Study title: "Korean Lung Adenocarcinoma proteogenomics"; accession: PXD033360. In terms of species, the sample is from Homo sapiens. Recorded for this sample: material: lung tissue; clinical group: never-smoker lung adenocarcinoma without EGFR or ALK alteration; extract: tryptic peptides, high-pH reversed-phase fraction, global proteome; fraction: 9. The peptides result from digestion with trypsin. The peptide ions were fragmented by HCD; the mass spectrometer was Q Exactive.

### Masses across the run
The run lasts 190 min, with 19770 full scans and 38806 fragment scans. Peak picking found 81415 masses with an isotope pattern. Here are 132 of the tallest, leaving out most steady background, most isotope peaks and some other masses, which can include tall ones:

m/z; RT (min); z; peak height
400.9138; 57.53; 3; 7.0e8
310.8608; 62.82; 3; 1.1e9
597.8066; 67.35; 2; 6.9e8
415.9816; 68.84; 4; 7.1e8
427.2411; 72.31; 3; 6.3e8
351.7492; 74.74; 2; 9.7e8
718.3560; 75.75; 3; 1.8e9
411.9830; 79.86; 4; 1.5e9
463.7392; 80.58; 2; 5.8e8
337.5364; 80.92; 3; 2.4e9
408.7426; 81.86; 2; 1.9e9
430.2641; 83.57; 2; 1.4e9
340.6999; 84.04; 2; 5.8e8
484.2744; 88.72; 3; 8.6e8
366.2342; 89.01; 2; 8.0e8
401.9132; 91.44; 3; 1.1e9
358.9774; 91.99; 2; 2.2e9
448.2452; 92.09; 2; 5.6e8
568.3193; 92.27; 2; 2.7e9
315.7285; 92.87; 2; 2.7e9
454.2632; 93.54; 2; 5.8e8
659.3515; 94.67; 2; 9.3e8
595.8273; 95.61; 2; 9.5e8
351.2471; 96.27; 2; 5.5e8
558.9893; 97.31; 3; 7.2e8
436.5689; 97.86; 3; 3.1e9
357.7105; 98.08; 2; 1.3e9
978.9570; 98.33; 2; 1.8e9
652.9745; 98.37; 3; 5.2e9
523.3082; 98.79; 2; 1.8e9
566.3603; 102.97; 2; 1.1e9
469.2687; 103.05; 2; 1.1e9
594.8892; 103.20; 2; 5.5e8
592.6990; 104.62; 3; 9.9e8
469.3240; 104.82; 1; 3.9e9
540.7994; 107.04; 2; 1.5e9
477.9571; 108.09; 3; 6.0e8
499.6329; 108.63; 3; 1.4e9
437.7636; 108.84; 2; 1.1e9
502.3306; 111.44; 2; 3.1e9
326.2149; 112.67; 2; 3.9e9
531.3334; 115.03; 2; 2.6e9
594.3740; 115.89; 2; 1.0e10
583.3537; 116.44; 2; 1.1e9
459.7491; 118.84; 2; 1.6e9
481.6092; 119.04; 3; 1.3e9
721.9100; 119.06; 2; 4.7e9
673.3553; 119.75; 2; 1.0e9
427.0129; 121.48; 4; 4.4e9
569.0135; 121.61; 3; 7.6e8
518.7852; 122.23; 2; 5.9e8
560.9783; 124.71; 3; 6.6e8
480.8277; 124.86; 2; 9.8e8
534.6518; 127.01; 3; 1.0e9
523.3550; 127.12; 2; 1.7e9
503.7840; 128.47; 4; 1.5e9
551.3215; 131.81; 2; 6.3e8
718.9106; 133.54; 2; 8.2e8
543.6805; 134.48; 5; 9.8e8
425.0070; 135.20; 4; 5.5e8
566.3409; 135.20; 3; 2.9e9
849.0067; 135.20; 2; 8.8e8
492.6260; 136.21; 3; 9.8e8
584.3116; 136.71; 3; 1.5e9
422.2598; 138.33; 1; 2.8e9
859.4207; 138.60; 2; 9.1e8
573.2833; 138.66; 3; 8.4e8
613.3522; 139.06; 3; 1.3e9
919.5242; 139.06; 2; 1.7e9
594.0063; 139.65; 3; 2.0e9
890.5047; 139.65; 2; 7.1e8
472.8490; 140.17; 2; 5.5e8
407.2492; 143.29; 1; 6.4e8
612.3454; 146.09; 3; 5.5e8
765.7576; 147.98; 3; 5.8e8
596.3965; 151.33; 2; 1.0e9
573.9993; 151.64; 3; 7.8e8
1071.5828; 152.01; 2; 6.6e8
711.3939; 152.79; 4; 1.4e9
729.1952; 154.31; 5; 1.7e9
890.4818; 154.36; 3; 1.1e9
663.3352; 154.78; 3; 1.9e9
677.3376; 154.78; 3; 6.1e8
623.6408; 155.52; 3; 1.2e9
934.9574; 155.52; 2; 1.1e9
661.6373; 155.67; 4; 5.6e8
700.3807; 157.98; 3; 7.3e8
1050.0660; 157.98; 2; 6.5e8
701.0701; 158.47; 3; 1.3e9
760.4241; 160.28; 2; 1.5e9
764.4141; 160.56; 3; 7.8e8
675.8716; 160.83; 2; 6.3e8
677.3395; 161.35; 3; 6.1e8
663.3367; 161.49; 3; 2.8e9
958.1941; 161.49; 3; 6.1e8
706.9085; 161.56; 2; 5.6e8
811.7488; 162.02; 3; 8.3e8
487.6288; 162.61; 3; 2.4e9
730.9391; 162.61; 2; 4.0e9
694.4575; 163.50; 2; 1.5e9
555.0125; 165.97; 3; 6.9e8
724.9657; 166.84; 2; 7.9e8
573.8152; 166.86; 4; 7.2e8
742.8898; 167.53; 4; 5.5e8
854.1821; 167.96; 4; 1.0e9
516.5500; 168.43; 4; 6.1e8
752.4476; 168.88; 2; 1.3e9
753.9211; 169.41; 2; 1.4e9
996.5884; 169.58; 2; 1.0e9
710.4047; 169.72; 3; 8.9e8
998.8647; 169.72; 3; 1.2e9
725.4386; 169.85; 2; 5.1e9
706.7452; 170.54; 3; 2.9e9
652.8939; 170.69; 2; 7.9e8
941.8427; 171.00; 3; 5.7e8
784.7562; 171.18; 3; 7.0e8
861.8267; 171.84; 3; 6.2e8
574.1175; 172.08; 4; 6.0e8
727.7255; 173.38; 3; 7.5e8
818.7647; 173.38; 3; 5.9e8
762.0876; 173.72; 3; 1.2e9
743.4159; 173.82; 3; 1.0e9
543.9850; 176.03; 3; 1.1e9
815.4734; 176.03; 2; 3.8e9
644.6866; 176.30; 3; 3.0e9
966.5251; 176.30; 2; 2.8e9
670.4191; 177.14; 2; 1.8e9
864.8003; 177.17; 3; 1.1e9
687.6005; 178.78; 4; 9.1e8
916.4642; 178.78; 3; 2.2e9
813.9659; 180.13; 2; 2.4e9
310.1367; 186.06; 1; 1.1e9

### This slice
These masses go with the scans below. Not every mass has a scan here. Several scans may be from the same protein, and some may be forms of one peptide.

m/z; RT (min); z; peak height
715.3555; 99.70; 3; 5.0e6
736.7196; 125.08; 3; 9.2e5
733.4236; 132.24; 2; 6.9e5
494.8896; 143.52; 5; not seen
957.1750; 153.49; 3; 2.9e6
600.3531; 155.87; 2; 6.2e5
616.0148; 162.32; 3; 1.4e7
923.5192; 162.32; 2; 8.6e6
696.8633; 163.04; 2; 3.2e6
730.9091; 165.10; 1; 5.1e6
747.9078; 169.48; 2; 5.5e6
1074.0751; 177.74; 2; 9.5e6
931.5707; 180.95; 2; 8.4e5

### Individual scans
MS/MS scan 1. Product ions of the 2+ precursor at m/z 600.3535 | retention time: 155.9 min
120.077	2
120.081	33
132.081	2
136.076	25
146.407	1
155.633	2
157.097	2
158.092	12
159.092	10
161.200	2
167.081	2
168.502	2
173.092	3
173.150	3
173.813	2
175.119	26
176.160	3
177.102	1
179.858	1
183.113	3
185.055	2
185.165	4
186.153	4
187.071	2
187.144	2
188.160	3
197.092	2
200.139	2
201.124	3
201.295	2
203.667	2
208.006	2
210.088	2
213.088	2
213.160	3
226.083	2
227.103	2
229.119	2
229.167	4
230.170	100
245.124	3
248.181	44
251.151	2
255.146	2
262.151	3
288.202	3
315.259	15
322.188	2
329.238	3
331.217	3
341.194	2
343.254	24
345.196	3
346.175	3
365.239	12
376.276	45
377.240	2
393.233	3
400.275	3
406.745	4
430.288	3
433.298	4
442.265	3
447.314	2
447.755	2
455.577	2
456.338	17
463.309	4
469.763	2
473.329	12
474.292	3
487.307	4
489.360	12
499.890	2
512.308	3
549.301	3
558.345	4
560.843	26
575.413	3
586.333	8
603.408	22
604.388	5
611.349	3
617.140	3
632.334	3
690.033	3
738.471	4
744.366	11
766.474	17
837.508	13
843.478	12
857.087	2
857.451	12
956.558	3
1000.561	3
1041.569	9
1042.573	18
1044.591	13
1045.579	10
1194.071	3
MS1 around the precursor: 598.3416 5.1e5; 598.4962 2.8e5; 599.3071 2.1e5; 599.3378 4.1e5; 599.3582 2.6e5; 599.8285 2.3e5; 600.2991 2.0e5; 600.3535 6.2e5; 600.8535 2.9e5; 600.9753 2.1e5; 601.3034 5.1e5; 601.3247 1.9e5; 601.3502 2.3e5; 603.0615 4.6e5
Fragment matches: y1 (175.119) | y2 (262.151) | y6 (744.366) | y7 (857.451) | b1 (343.254) | b2 (456.338) | b3 (603.408) | b4 (766.474) | b5 (837.508) | y1-NH3 (158.092) | y2-NH3 (245.124) | y3-NH3 (346.175) | a1 (315.259) | a3 (575.413) | a4 (738.471) | Imm-F (120.081) | Imm-Y (136.076) | tag ion (230.170)
Peptide: [+229.1629]-LLFYATSR [very strong, 99%]

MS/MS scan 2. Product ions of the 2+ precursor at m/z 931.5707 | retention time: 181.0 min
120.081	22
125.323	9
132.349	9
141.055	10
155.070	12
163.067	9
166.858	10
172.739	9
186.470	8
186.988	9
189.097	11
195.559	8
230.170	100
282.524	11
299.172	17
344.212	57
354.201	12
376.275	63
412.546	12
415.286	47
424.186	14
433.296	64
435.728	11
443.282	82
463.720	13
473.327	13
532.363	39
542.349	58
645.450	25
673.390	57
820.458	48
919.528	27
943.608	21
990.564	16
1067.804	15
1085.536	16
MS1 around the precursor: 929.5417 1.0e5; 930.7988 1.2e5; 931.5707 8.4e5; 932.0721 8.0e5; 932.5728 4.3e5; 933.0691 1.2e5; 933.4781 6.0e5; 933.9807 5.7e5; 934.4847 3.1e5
Fragment matches: y1 (376.275) | y2 (433.296) | y3 (532.363) | y4 (645.450) | y7 (943.608) | b1 (344.212) | b2 (443.282) | b3 (542.349) | b4 (673.390) | b5 (820.458) | b6 (919.528) | b7 (990.564) | a2 (415.286) | VAQ internal (299.172) | Imm-F (120.081) | tag ion (230.170)
Peptide: [+229.1629]-NVVMFVAQVLVGK[+229.1629] [very strong, 99%]

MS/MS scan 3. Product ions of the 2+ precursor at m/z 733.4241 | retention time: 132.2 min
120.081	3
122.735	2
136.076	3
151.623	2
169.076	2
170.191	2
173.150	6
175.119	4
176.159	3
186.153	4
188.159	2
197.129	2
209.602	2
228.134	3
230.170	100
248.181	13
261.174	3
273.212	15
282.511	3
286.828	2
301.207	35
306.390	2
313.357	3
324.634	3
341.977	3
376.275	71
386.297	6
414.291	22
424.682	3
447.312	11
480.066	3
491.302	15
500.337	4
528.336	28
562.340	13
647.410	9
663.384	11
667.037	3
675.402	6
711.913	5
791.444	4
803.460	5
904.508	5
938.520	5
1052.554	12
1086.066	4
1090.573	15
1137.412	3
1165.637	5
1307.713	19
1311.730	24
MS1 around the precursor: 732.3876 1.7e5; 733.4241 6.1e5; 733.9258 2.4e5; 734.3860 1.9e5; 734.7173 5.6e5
Fragment matches: y1 (376.275) | y2 (491.302) | y3 (562.340) | y4 (663.384) | y5 (791.444) | y6 (938.520) | y7 (1052.554) | y8 (1165.637) | b1 (301.207) | b2 (414.291) | b3 (528.336) | b4 (675.402) | b5 (803.460) | b6 (904.508) | b8 (1090.573) | a1 (273.212) | a2 (386.297) | a3 (500.337) | a4 (647.410) | LN internal (228.134) | Imm-F (120.081) | tag ion (230.170)
Peptide: [+229.1629]-ALNFQTADK[+229.1629] [very strong, 99%]

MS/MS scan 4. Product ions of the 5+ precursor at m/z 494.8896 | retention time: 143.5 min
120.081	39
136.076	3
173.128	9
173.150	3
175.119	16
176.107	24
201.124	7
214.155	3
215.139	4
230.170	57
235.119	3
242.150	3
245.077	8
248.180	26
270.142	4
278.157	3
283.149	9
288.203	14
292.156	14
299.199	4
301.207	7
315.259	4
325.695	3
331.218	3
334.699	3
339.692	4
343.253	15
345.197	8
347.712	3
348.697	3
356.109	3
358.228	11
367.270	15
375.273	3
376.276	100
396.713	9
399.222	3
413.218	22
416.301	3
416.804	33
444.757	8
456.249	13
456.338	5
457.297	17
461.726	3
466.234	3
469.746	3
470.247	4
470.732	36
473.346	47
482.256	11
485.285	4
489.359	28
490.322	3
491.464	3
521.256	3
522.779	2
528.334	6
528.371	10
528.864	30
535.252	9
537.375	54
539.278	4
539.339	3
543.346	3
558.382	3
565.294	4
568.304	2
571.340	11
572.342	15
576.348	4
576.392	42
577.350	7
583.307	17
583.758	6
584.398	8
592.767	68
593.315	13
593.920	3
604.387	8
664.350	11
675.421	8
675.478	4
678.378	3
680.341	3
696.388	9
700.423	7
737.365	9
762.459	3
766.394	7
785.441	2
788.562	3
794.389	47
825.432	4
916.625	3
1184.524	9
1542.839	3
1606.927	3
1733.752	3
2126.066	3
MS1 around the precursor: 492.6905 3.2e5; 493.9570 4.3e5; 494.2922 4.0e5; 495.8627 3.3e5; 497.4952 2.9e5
Fragment matches: y1 (376.276) | y2(2+) (367.270) | y3(2+) (416.804) | y4(2+) (473.346) | y5(2+) (537.375) | y6(2+) (593.920) | b1 (345.197) | b2 (482.256) | b3 (583.307) | b3(2+) (292.156) | b4 (696.388) | b4(2+) (348.697) | b5 (825.432) | b5(2+) (413.218) | b6(2+) (470.732) | b7(2+) (535.252) | b8 (1184.524) | b8(2+) (592.767) | y5-NH3(2+) (528.864) | b3-H2O (565.294) | b3-H2O(2+) (283.149) | b4-H2O (678.378) | b4-H2O(2+) (339.692) | b6-H2O(2+) (461.726) | b8-H2O(2+) (583.758) | IQ-CO internal (214.155) | TL internal (215.139) | IQ internal (242.150) | ED internal (245.077) | tag ion (230.170)
Peptide: [+229.1629]-DHTLEDEDVIQIVK[+229.1629]K[+229.1629] selected as M+1 [very strong, 99%]

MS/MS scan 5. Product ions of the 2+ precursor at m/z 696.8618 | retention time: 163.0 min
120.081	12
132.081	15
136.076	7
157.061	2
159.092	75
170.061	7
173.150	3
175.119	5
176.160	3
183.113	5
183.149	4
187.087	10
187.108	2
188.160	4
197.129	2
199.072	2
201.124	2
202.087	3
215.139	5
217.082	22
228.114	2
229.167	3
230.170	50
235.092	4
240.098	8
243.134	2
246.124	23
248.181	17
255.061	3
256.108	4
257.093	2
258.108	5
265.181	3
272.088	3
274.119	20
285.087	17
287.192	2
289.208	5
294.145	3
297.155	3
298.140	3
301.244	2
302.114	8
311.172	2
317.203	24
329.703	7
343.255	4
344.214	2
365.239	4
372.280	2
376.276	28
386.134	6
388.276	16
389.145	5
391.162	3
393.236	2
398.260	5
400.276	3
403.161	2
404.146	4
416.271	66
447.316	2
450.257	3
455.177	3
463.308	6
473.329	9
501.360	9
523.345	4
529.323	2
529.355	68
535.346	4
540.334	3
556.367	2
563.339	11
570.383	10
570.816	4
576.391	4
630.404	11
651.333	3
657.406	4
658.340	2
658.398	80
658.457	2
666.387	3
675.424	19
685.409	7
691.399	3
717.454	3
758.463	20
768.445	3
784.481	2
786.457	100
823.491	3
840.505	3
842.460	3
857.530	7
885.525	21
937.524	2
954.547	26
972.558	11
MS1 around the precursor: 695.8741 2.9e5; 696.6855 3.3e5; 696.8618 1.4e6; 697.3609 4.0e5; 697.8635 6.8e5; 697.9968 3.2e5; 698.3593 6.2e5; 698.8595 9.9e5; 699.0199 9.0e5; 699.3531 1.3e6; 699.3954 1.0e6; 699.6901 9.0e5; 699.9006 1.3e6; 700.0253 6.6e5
Fragment matches: y2 (235.092) | b1 (317.203) | b2 (416.271) | b3 (529.355) | b4 (658.398) | b5 (786.457) | b6 (885.525) | b7 (972.558) | y2-H2O (217.082) | y3-H2O (403.161) | b2-H2O (398.260) | b5-H2O (768.445) | b7-H2O (954.547) | a1 (289.208) | a2 (388.276) | a3 (501.360) | a4 (630.404) | a5 (758.463) | a6 (857.530) | VS internal (187.108) | IE-CO internal (215.139) | EQ-H2O internal (240.098) | IE internal (243.134) | SW-CO internal (246.124) | SW-H2O internal (256.108) | EQ internal (258.108) | SW internal (274.119) | WD internal (302.114) | SWD internal (389.145) | Imm-W (159.092) | tag ion (230.170)
Peptide: [+229.1629]-SVIEQVSWDT [very strong, 99%]

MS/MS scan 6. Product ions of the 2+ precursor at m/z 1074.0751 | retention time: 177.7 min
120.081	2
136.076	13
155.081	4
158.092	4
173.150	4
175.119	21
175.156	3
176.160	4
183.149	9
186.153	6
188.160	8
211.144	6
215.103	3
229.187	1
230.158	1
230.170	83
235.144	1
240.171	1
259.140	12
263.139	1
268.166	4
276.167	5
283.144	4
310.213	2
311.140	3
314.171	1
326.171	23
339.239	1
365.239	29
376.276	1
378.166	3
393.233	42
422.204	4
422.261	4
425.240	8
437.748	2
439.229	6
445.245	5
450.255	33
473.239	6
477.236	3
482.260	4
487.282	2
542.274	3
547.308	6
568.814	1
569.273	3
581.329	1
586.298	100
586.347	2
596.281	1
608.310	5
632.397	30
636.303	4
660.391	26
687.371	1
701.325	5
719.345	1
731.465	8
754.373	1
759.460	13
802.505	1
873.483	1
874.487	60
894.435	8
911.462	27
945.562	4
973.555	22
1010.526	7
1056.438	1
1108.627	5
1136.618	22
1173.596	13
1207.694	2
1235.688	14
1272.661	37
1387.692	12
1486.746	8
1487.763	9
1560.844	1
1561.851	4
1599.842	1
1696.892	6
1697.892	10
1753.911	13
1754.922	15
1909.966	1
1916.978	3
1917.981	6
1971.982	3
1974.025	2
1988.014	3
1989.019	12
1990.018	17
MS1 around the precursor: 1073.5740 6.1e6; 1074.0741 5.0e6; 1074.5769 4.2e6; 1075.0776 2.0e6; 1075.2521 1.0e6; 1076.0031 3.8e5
Fragment matches: no assignments
Peptide: unassigned
Seems to contain ions of: [+229.1629]-YGPIVDVYVPLDFYTR (2+), giving y1 (175.119) | y2 (276.167) | y3 (439.229) | b2 (450.255) | b3 (547.308) | y4 (586.298) | b4 (660.391) | y5 (701.325) | b5 (759.460) | b6 (874.487) | y7 (911.462) | b7 (973.555) | y8 (1010.526) | b8 (1136.618) | y9 (1173.596) | b9 (1235.688) | y10 (1272.661) | y11 (1387.692) | b12 (1560.844) | y13 (1599.842) | y14 (1696.892) | y15 (1753.911)

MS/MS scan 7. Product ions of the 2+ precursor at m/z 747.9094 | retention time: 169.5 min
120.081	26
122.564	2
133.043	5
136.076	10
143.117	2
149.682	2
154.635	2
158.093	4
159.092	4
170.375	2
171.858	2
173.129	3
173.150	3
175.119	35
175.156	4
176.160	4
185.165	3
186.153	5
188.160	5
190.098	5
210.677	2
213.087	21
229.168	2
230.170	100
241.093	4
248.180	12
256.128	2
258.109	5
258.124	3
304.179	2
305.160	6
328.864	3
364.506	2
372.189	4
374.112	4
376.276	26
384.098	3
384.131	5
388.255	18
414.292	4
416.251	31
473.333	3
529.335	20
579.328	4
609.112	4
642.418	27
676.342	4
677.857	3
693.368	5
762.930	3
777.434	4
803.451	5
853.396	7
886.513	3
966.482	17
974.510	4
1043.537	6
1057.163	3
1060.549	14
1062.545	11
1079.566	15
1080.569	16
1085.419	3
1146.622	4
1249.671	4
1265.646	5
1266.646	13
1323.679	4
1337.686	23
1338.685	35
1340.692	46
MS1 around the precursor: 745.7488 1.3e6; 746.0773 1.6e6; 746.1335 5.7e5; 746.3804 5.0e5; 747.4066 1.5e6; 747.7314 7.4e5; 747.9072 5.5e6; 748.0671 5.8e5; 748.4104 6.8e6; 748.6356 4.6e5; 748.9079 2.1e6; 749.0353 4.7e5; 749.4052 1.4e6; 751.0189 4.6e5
Fragment matches: y1 (175.119) | y5 (579.328) | y6 (693.368) | y7 (853.396) | y8 (966.482) | y9 (1079.566) | b1 (416.251) | b2 (529.335) | b3 (642.418) | b7 (1060.549) | y1-NH3 (158.093) | y2-H2O (304.179) | y2-NH3 (305.160) | y6-NH3 (676.342) | y9-NH3 (1062.545) | a1 (388.255) | NGSL internal (372.189) | Imm-F (120.081) | Imm-C(cam) (133.043) | Imm-W (159.092) | tag ion (230.170) | y9 M+1 (1080.569)
Peptide: [+229.1629]-WLLC[+57.0215]NGSLFR [very strong, 99%]

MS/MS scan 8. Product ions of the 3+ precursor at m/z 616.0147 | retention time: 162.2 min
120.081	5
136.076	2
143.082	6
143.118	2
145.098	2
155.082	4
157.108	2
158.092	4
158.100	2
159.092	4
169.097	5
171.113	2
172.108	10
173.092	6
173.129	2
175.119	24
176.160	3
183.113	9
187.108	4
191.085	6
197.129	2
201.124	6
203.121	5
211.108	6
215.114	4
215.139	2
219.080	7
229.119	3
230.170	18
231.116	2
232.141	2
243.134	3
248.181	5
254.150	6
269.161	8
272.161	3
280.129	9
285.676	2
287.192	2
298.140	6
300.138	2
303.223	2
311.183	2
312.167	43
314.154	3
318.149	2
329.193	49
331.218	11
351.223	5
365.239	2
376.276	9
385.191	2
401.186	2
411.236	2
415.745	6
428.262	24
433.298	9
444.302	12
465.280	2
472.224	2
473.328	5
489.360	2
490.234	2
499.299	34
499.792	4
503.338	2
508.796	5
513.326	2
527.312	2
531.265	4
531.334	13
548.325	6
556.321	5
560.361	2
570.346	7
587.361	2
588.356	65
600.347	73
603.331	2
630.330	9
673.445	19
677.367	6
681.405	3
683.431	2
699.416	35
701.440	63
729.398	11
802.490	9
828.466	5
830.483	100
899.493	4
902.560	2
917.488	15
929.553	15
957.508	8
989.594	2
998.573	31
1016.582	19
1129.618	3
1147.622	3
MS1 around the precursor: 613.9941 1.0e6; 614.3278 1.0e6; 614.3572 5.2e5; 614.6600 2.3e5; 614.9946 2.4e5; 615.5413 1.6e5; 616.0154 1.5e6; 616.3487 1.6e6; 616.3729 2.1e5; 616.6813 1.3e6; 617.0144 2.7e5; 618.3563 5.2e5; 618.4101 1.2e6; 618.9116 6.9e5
Fragment matches: y1 (175.119) | y2 (232.141) | y3 (329.193) | y4 (428.262) | y5 (499.299) | y6 (600.347) | y7 (699.416) | y9 (917.488) | b1 (331.218) | b2 (444.302) | b3 (531.334) | b4 (588.356) | b5 (701.440) | b6 (830.483) | b7 (929.553) | b8 (1016.582) | b9 (1147.622) | y1-H2O (157.108) | y1-NH3 (158.092) | y2-NH3 (215.114) | y3-H2O (311.183) | y3-NH3 (312.167) | y4-NH3 (411.236) | y7-H2O (681.405) | b3-H2O (513.326) | b4-H2O (570.346) | b5-H2O (683.431) | b8-H2O (998.573) | b9-H2O (1129.618) | a1 (303.223) | a3 (503.338) | a4 (560.361) | a5 (673.445) | a6 (802.490) | GL-CO internal (143.118) | TA-CO internal (145.098) | PG internal (155.082) | VS-H2O internal (169.097) | GL internal (171.113) | TA internal (173.092) | LS-CO internal (173.129) | LS-H2O internal (183.113) | VS internal (187.108) | SM-CO internal (191.085) | VP internal (197.129) | LS internal (201.124) | MV-CO internal (203.121) | EV-H2O internal (211.108) | LE-CO internal (215.139) | SM internal (219.080) | EV internal (229.119) | MV internal (231.116) | LE internal (243.134) | VPG internal (254.150) | VTA internal (272.161) | VSM-H2O internal (300.138) | VSM internal (318.149) | tag ion (230.170)
Peptide: [+229.1629]-TLSGLEVSMVTAVPGR [very strong, 99%]

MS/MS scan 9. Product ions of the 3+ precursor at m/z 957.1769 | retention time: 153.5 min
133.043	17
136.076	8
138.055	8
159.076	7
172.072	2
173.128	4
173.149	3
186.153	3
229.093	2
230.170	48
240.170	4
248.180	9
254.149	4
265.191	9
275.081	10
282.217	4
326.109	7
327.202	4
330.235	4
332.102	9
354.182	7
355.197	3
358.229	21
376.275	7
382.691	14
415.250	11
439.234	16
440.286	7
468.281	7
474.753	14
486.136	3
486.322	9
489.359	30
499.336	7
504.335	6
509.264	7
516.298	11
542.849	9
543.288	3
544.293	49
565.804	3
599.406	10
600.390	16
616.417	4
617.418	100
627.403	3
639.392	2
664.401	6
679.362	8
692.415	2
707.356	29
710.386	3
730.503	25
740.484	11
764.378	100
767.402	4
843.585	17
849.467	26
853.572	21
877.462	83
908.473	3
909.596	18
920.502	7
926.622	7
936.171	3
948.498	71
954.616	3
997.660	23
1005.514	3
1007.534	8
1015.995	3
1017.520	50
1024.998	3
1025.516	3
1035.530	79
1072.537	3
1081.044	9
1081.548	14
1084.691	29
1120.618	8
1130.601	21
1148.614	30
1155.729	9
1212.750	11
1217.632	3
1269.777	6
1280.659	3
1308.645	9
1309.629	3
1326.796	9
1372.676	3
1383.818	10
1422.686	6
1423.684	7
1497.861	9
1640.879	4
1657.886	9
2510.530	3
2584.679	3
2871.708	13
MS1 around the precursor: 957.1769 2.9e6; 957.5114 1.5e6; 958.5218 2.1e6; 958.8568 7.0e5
Fragment matches: y2 (489.359) | y3 (617.418) | y4 (730.503) | y5 (843.585) | b1 (358.229) | b2 (415.250) | b3 (544.293) | b4 (707.356) | b5 (764.378) | b6 (877.462) | b7 (948.498) | b8 (1035.530) | b9 (1148.614) | b10 (1308.645) | b11 (1422.686) | y3-H2O (599.406) | y3-NH3 (600.390) | y6-CH4SO (926.622) | y7-CH4SO (997.660) | y8-CH4SO (1084.691) | y9-CH4SO (1155.729) | y10-CH4SO (1212.750) | y11-CH4SO (1269.777) | y12-CH4SO (1326.796) | y13-CH4SO (1383.818) | y14-CH4SO (1497.861) | y15-CH4SO (1657.886) | b8-H2O (1017.520) | b9-H2O (1130.601) | a1 (330.235) | a3 (516.298) | a4 (679.362) | a6 (849.467) | a7 (920.502) | a8 (1007.534) | a9 (1120.618) | AS internal (159.076) | NG internal (172.072) | NGG internal (229.093) | C[+57.0215]N internal (275.081) | C[+57.0215]NG internal (332.102) | QK[+229.1629] internal (486.322) | Imm-C(cam) (133.043) | Imm-Y (136.076) | tag ion (230.170) | b11 M+1 (1423.684)
Peptide: [+229.1629]-QGEYGLASIC[+57.0215]NGGGGASAM[+15.9949]LIQK[+229.1629]L [strong, 90%]

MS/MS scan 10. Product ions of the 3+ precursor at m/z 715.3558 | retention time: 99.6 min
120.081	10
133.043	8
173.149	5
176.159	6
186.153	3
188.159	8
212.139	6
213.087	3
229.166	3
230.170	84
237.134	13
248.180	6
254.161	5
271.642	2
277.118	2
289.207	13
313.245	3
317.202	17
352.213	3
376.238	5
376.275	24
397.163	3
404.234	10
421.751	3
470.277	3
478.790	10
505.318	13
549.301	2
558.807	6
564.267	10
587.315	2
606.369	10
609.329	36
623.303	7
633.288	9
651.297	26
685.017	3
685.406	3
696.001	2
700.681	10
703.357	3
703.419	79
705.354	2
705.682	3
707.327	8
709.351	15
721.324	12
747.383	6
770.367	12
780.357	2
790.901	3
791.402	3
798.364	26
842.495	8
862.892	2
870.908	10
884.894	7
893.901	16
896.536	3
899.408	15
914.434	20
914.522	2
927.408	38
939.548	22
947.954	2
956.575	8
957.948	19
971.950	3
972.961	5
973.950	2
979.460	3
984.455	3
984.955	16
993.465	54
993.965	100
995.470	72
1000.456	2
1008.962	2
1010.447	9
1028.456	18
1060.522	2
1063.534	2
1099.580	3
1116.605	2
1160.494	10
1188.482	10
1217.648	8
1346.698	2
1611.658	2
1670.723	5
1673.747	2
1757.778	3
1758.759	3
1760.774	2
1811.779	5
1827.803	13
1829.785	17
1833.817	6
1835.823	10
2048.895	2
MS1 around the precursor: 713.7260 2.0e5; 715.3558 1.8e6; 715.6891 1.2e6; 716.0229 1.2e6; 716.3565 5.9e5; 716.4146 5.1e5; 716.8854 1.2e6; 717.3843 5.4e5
Fragment matches: y1 (376.275) | y2 (505.318) | y3 (606.369) | y4 (703.419) | y4(2+) (352.213) | y6 (956.575) | y6(2+) (478.790) | y7 (1116.605) | y7(2+) (558.807) | y8 (1217.648) | y8(2+) (609.329) | y9 (1346.698) | y10(2+) (747.383) | y11(2+) (790.901) | y12(2+) (870.908) | y13(2+) (914.434) | b1 (317.202) | b2 (404.234) | b3 (564.267) | b4 (651.297) | b5 (798.364) | b6 (927.408) | b7 (1028.456) | b8 (1188.482) | b10(2+) (721.324) | b13(2+) (884.894) | y4-H2O (685.406) | y5-NH3 (842.495) | y5-NH3(2+) (421.751) | y6-NH3 (939.548) | y6-NH3(2+) (470.277) | y7-NH3 (1099.580) | b4-H2O (633.288) | b5-H2O (780.357) | b7-H2O (1010.447) | a1 (289.207) | a2 (376.238) | a4 (623.303) | a5 (770.367) | a6 (899.408) | a7 (1000.456) | a8 (1160.494) | p-H2O(3+) (709.351) | PR internal (254.161) | FE internal (277.118) | Imm-F (120.081) | Imm-C(cam) (133.043) | tag ion (230.170) | y11(2+) M+1 (791.402)
Peptide: [+229.1629]-SSC[+57.0215]SFETC[+57.0215]PRPTEK[+229.1629] [very strong, 99%]

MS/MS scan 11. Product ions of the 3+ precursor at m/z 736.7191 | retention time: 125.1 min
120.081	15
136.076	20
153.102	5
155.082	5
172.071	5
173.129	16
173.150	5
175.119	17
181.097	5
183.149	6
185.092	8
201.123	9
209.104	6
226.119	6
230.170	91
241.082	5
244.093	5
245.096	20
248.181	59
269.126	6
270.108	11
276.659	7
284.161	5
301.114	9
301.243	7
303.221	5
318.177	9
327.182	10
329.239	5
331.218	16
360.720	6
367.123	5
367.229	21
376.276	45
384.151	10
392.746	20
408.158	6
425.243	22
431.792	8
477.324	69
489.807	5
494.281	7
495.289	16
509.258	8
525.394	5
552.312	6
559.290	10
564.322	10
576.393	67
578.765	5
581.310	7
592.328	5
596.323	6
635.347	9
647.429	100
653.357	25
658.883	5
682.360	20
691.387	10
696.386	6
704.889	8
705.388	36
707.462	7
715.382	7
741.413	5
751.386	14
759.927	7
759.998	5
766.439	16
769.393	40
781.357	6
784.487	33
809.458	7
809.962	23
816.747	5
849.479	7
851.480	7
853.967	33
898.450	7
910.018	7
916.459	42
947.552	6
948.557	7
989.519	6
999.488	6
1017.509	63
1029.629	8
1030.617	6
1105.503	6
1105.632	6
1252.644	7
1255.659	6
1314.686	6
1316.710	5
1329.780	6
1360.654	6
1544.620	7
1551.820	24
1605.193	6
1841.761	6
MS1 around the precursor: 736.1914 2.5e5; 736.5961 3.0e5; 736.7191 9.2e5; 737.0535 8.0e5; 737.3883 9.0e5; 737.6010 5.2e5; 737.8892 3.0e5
Fragment matches: y1 (376.276) | y2 (477.324) | y3 (576.393) | y4 (647.429) | y5 (784.487) | y5(2+) (392.746) | y6 (947.552) | y8(2+) (596.323) | b1 (331.218) | b2 (494.281) | b3 (581.310) | b4 (682.360) | b5 (769.393) | b6 (916.459) | b7 (1017.509) | b11(2+) (781.357) | y8-CH4SO(2+) (564.322) | b5-H2O (751.386) | b6-H2O (898.450) | b10-CH4SO (1360.654) | a1 (303.221) | a7 (989.519) | p-CH4SO(3+) (715.382) | VT-CO internal (173.129) | VT internal (201.123) | HA internal (209.104) | PM[+15.9949] internal (245.096) | PM[+15.9949]Y internal (408.158) | Imm-F (120.081) | Imm-Y (136.076) | tag ion (230.170)
Peptide: [+229.1629]-TYSTSFTPM[+15.9949]YHAVTK[+229.1629] [very strong, 99%]

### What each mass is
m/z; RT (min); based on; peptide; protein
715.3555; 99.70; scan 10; [+229.1629]-SSC[+57.0215]SFETC[+57.0215]PRPTEK[+229.1629]; MPRIP
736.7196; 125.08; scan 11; [+229.1629]-TYSTSFTPM[+15.9949]YHAVTK[+229.1629]; GSR
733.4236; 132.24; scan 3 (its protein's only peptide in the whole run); [+229.1629]-ALNFQTADK[+229.1629]; PLCG2 (rests on one peptide)
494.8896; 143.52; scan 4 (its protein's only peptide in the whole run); [+229.1629]-DHTLEDEDVIQIVK[+229.1629]K[+229.1629] selected as M+1; DRG1 (rests on one peptide)
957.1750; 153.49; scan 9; [+229.1629]-QGEYGLASIC[+57.0215]NGGGGASAM[+15.9949]LIQK[+229.1629]L; ACAT1
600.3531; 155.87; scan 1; [+229.1629]-LLFYATSR; ZC3HAV1
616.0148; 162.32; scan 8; [+229.1629]-TLSGLEVSMVTAVPGR; GSR
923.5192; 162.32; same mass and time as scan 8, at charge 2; [+229.1629]-TLSGLEVSMVTAVPGR; GSR
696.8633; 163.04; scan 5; [+229.1629]-SVIEQVSWDT; MPRIP
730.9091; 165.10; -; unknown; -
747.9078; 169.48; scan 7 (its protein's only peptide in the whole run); [+229.1629]-WLLC[+57.0215]NGSLFR; TMEM161A (rests on one peptide)
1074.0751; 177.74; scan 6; unknown; -
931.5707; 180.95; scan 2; [+229.1629]-NVVMFVAQVLVGK[+229.1629]; ZC3HAV1

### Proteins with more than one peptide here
- Scans 1 and 2: 2 peptides of Zinc finger CCCH-type antiviral protein 1 (ZC3HAV1, Q7Z2W4). These scans cover residues 784-791 and 837-849 of its 902 residues.
- Scans 5 and 10: 2 peptides of Myosin phosphatase Rho-interacting protein (MPRIP, Q6WCQ1). These scans cover residues 501-514 and 1016-1025 of its 1025 residues.
- Scans 8 and 11: 2 peptides of Glutathione reductase, mitochondrial (GSR, P00390). These scans cover residues 301-316 and 442-456 of its 522 residues.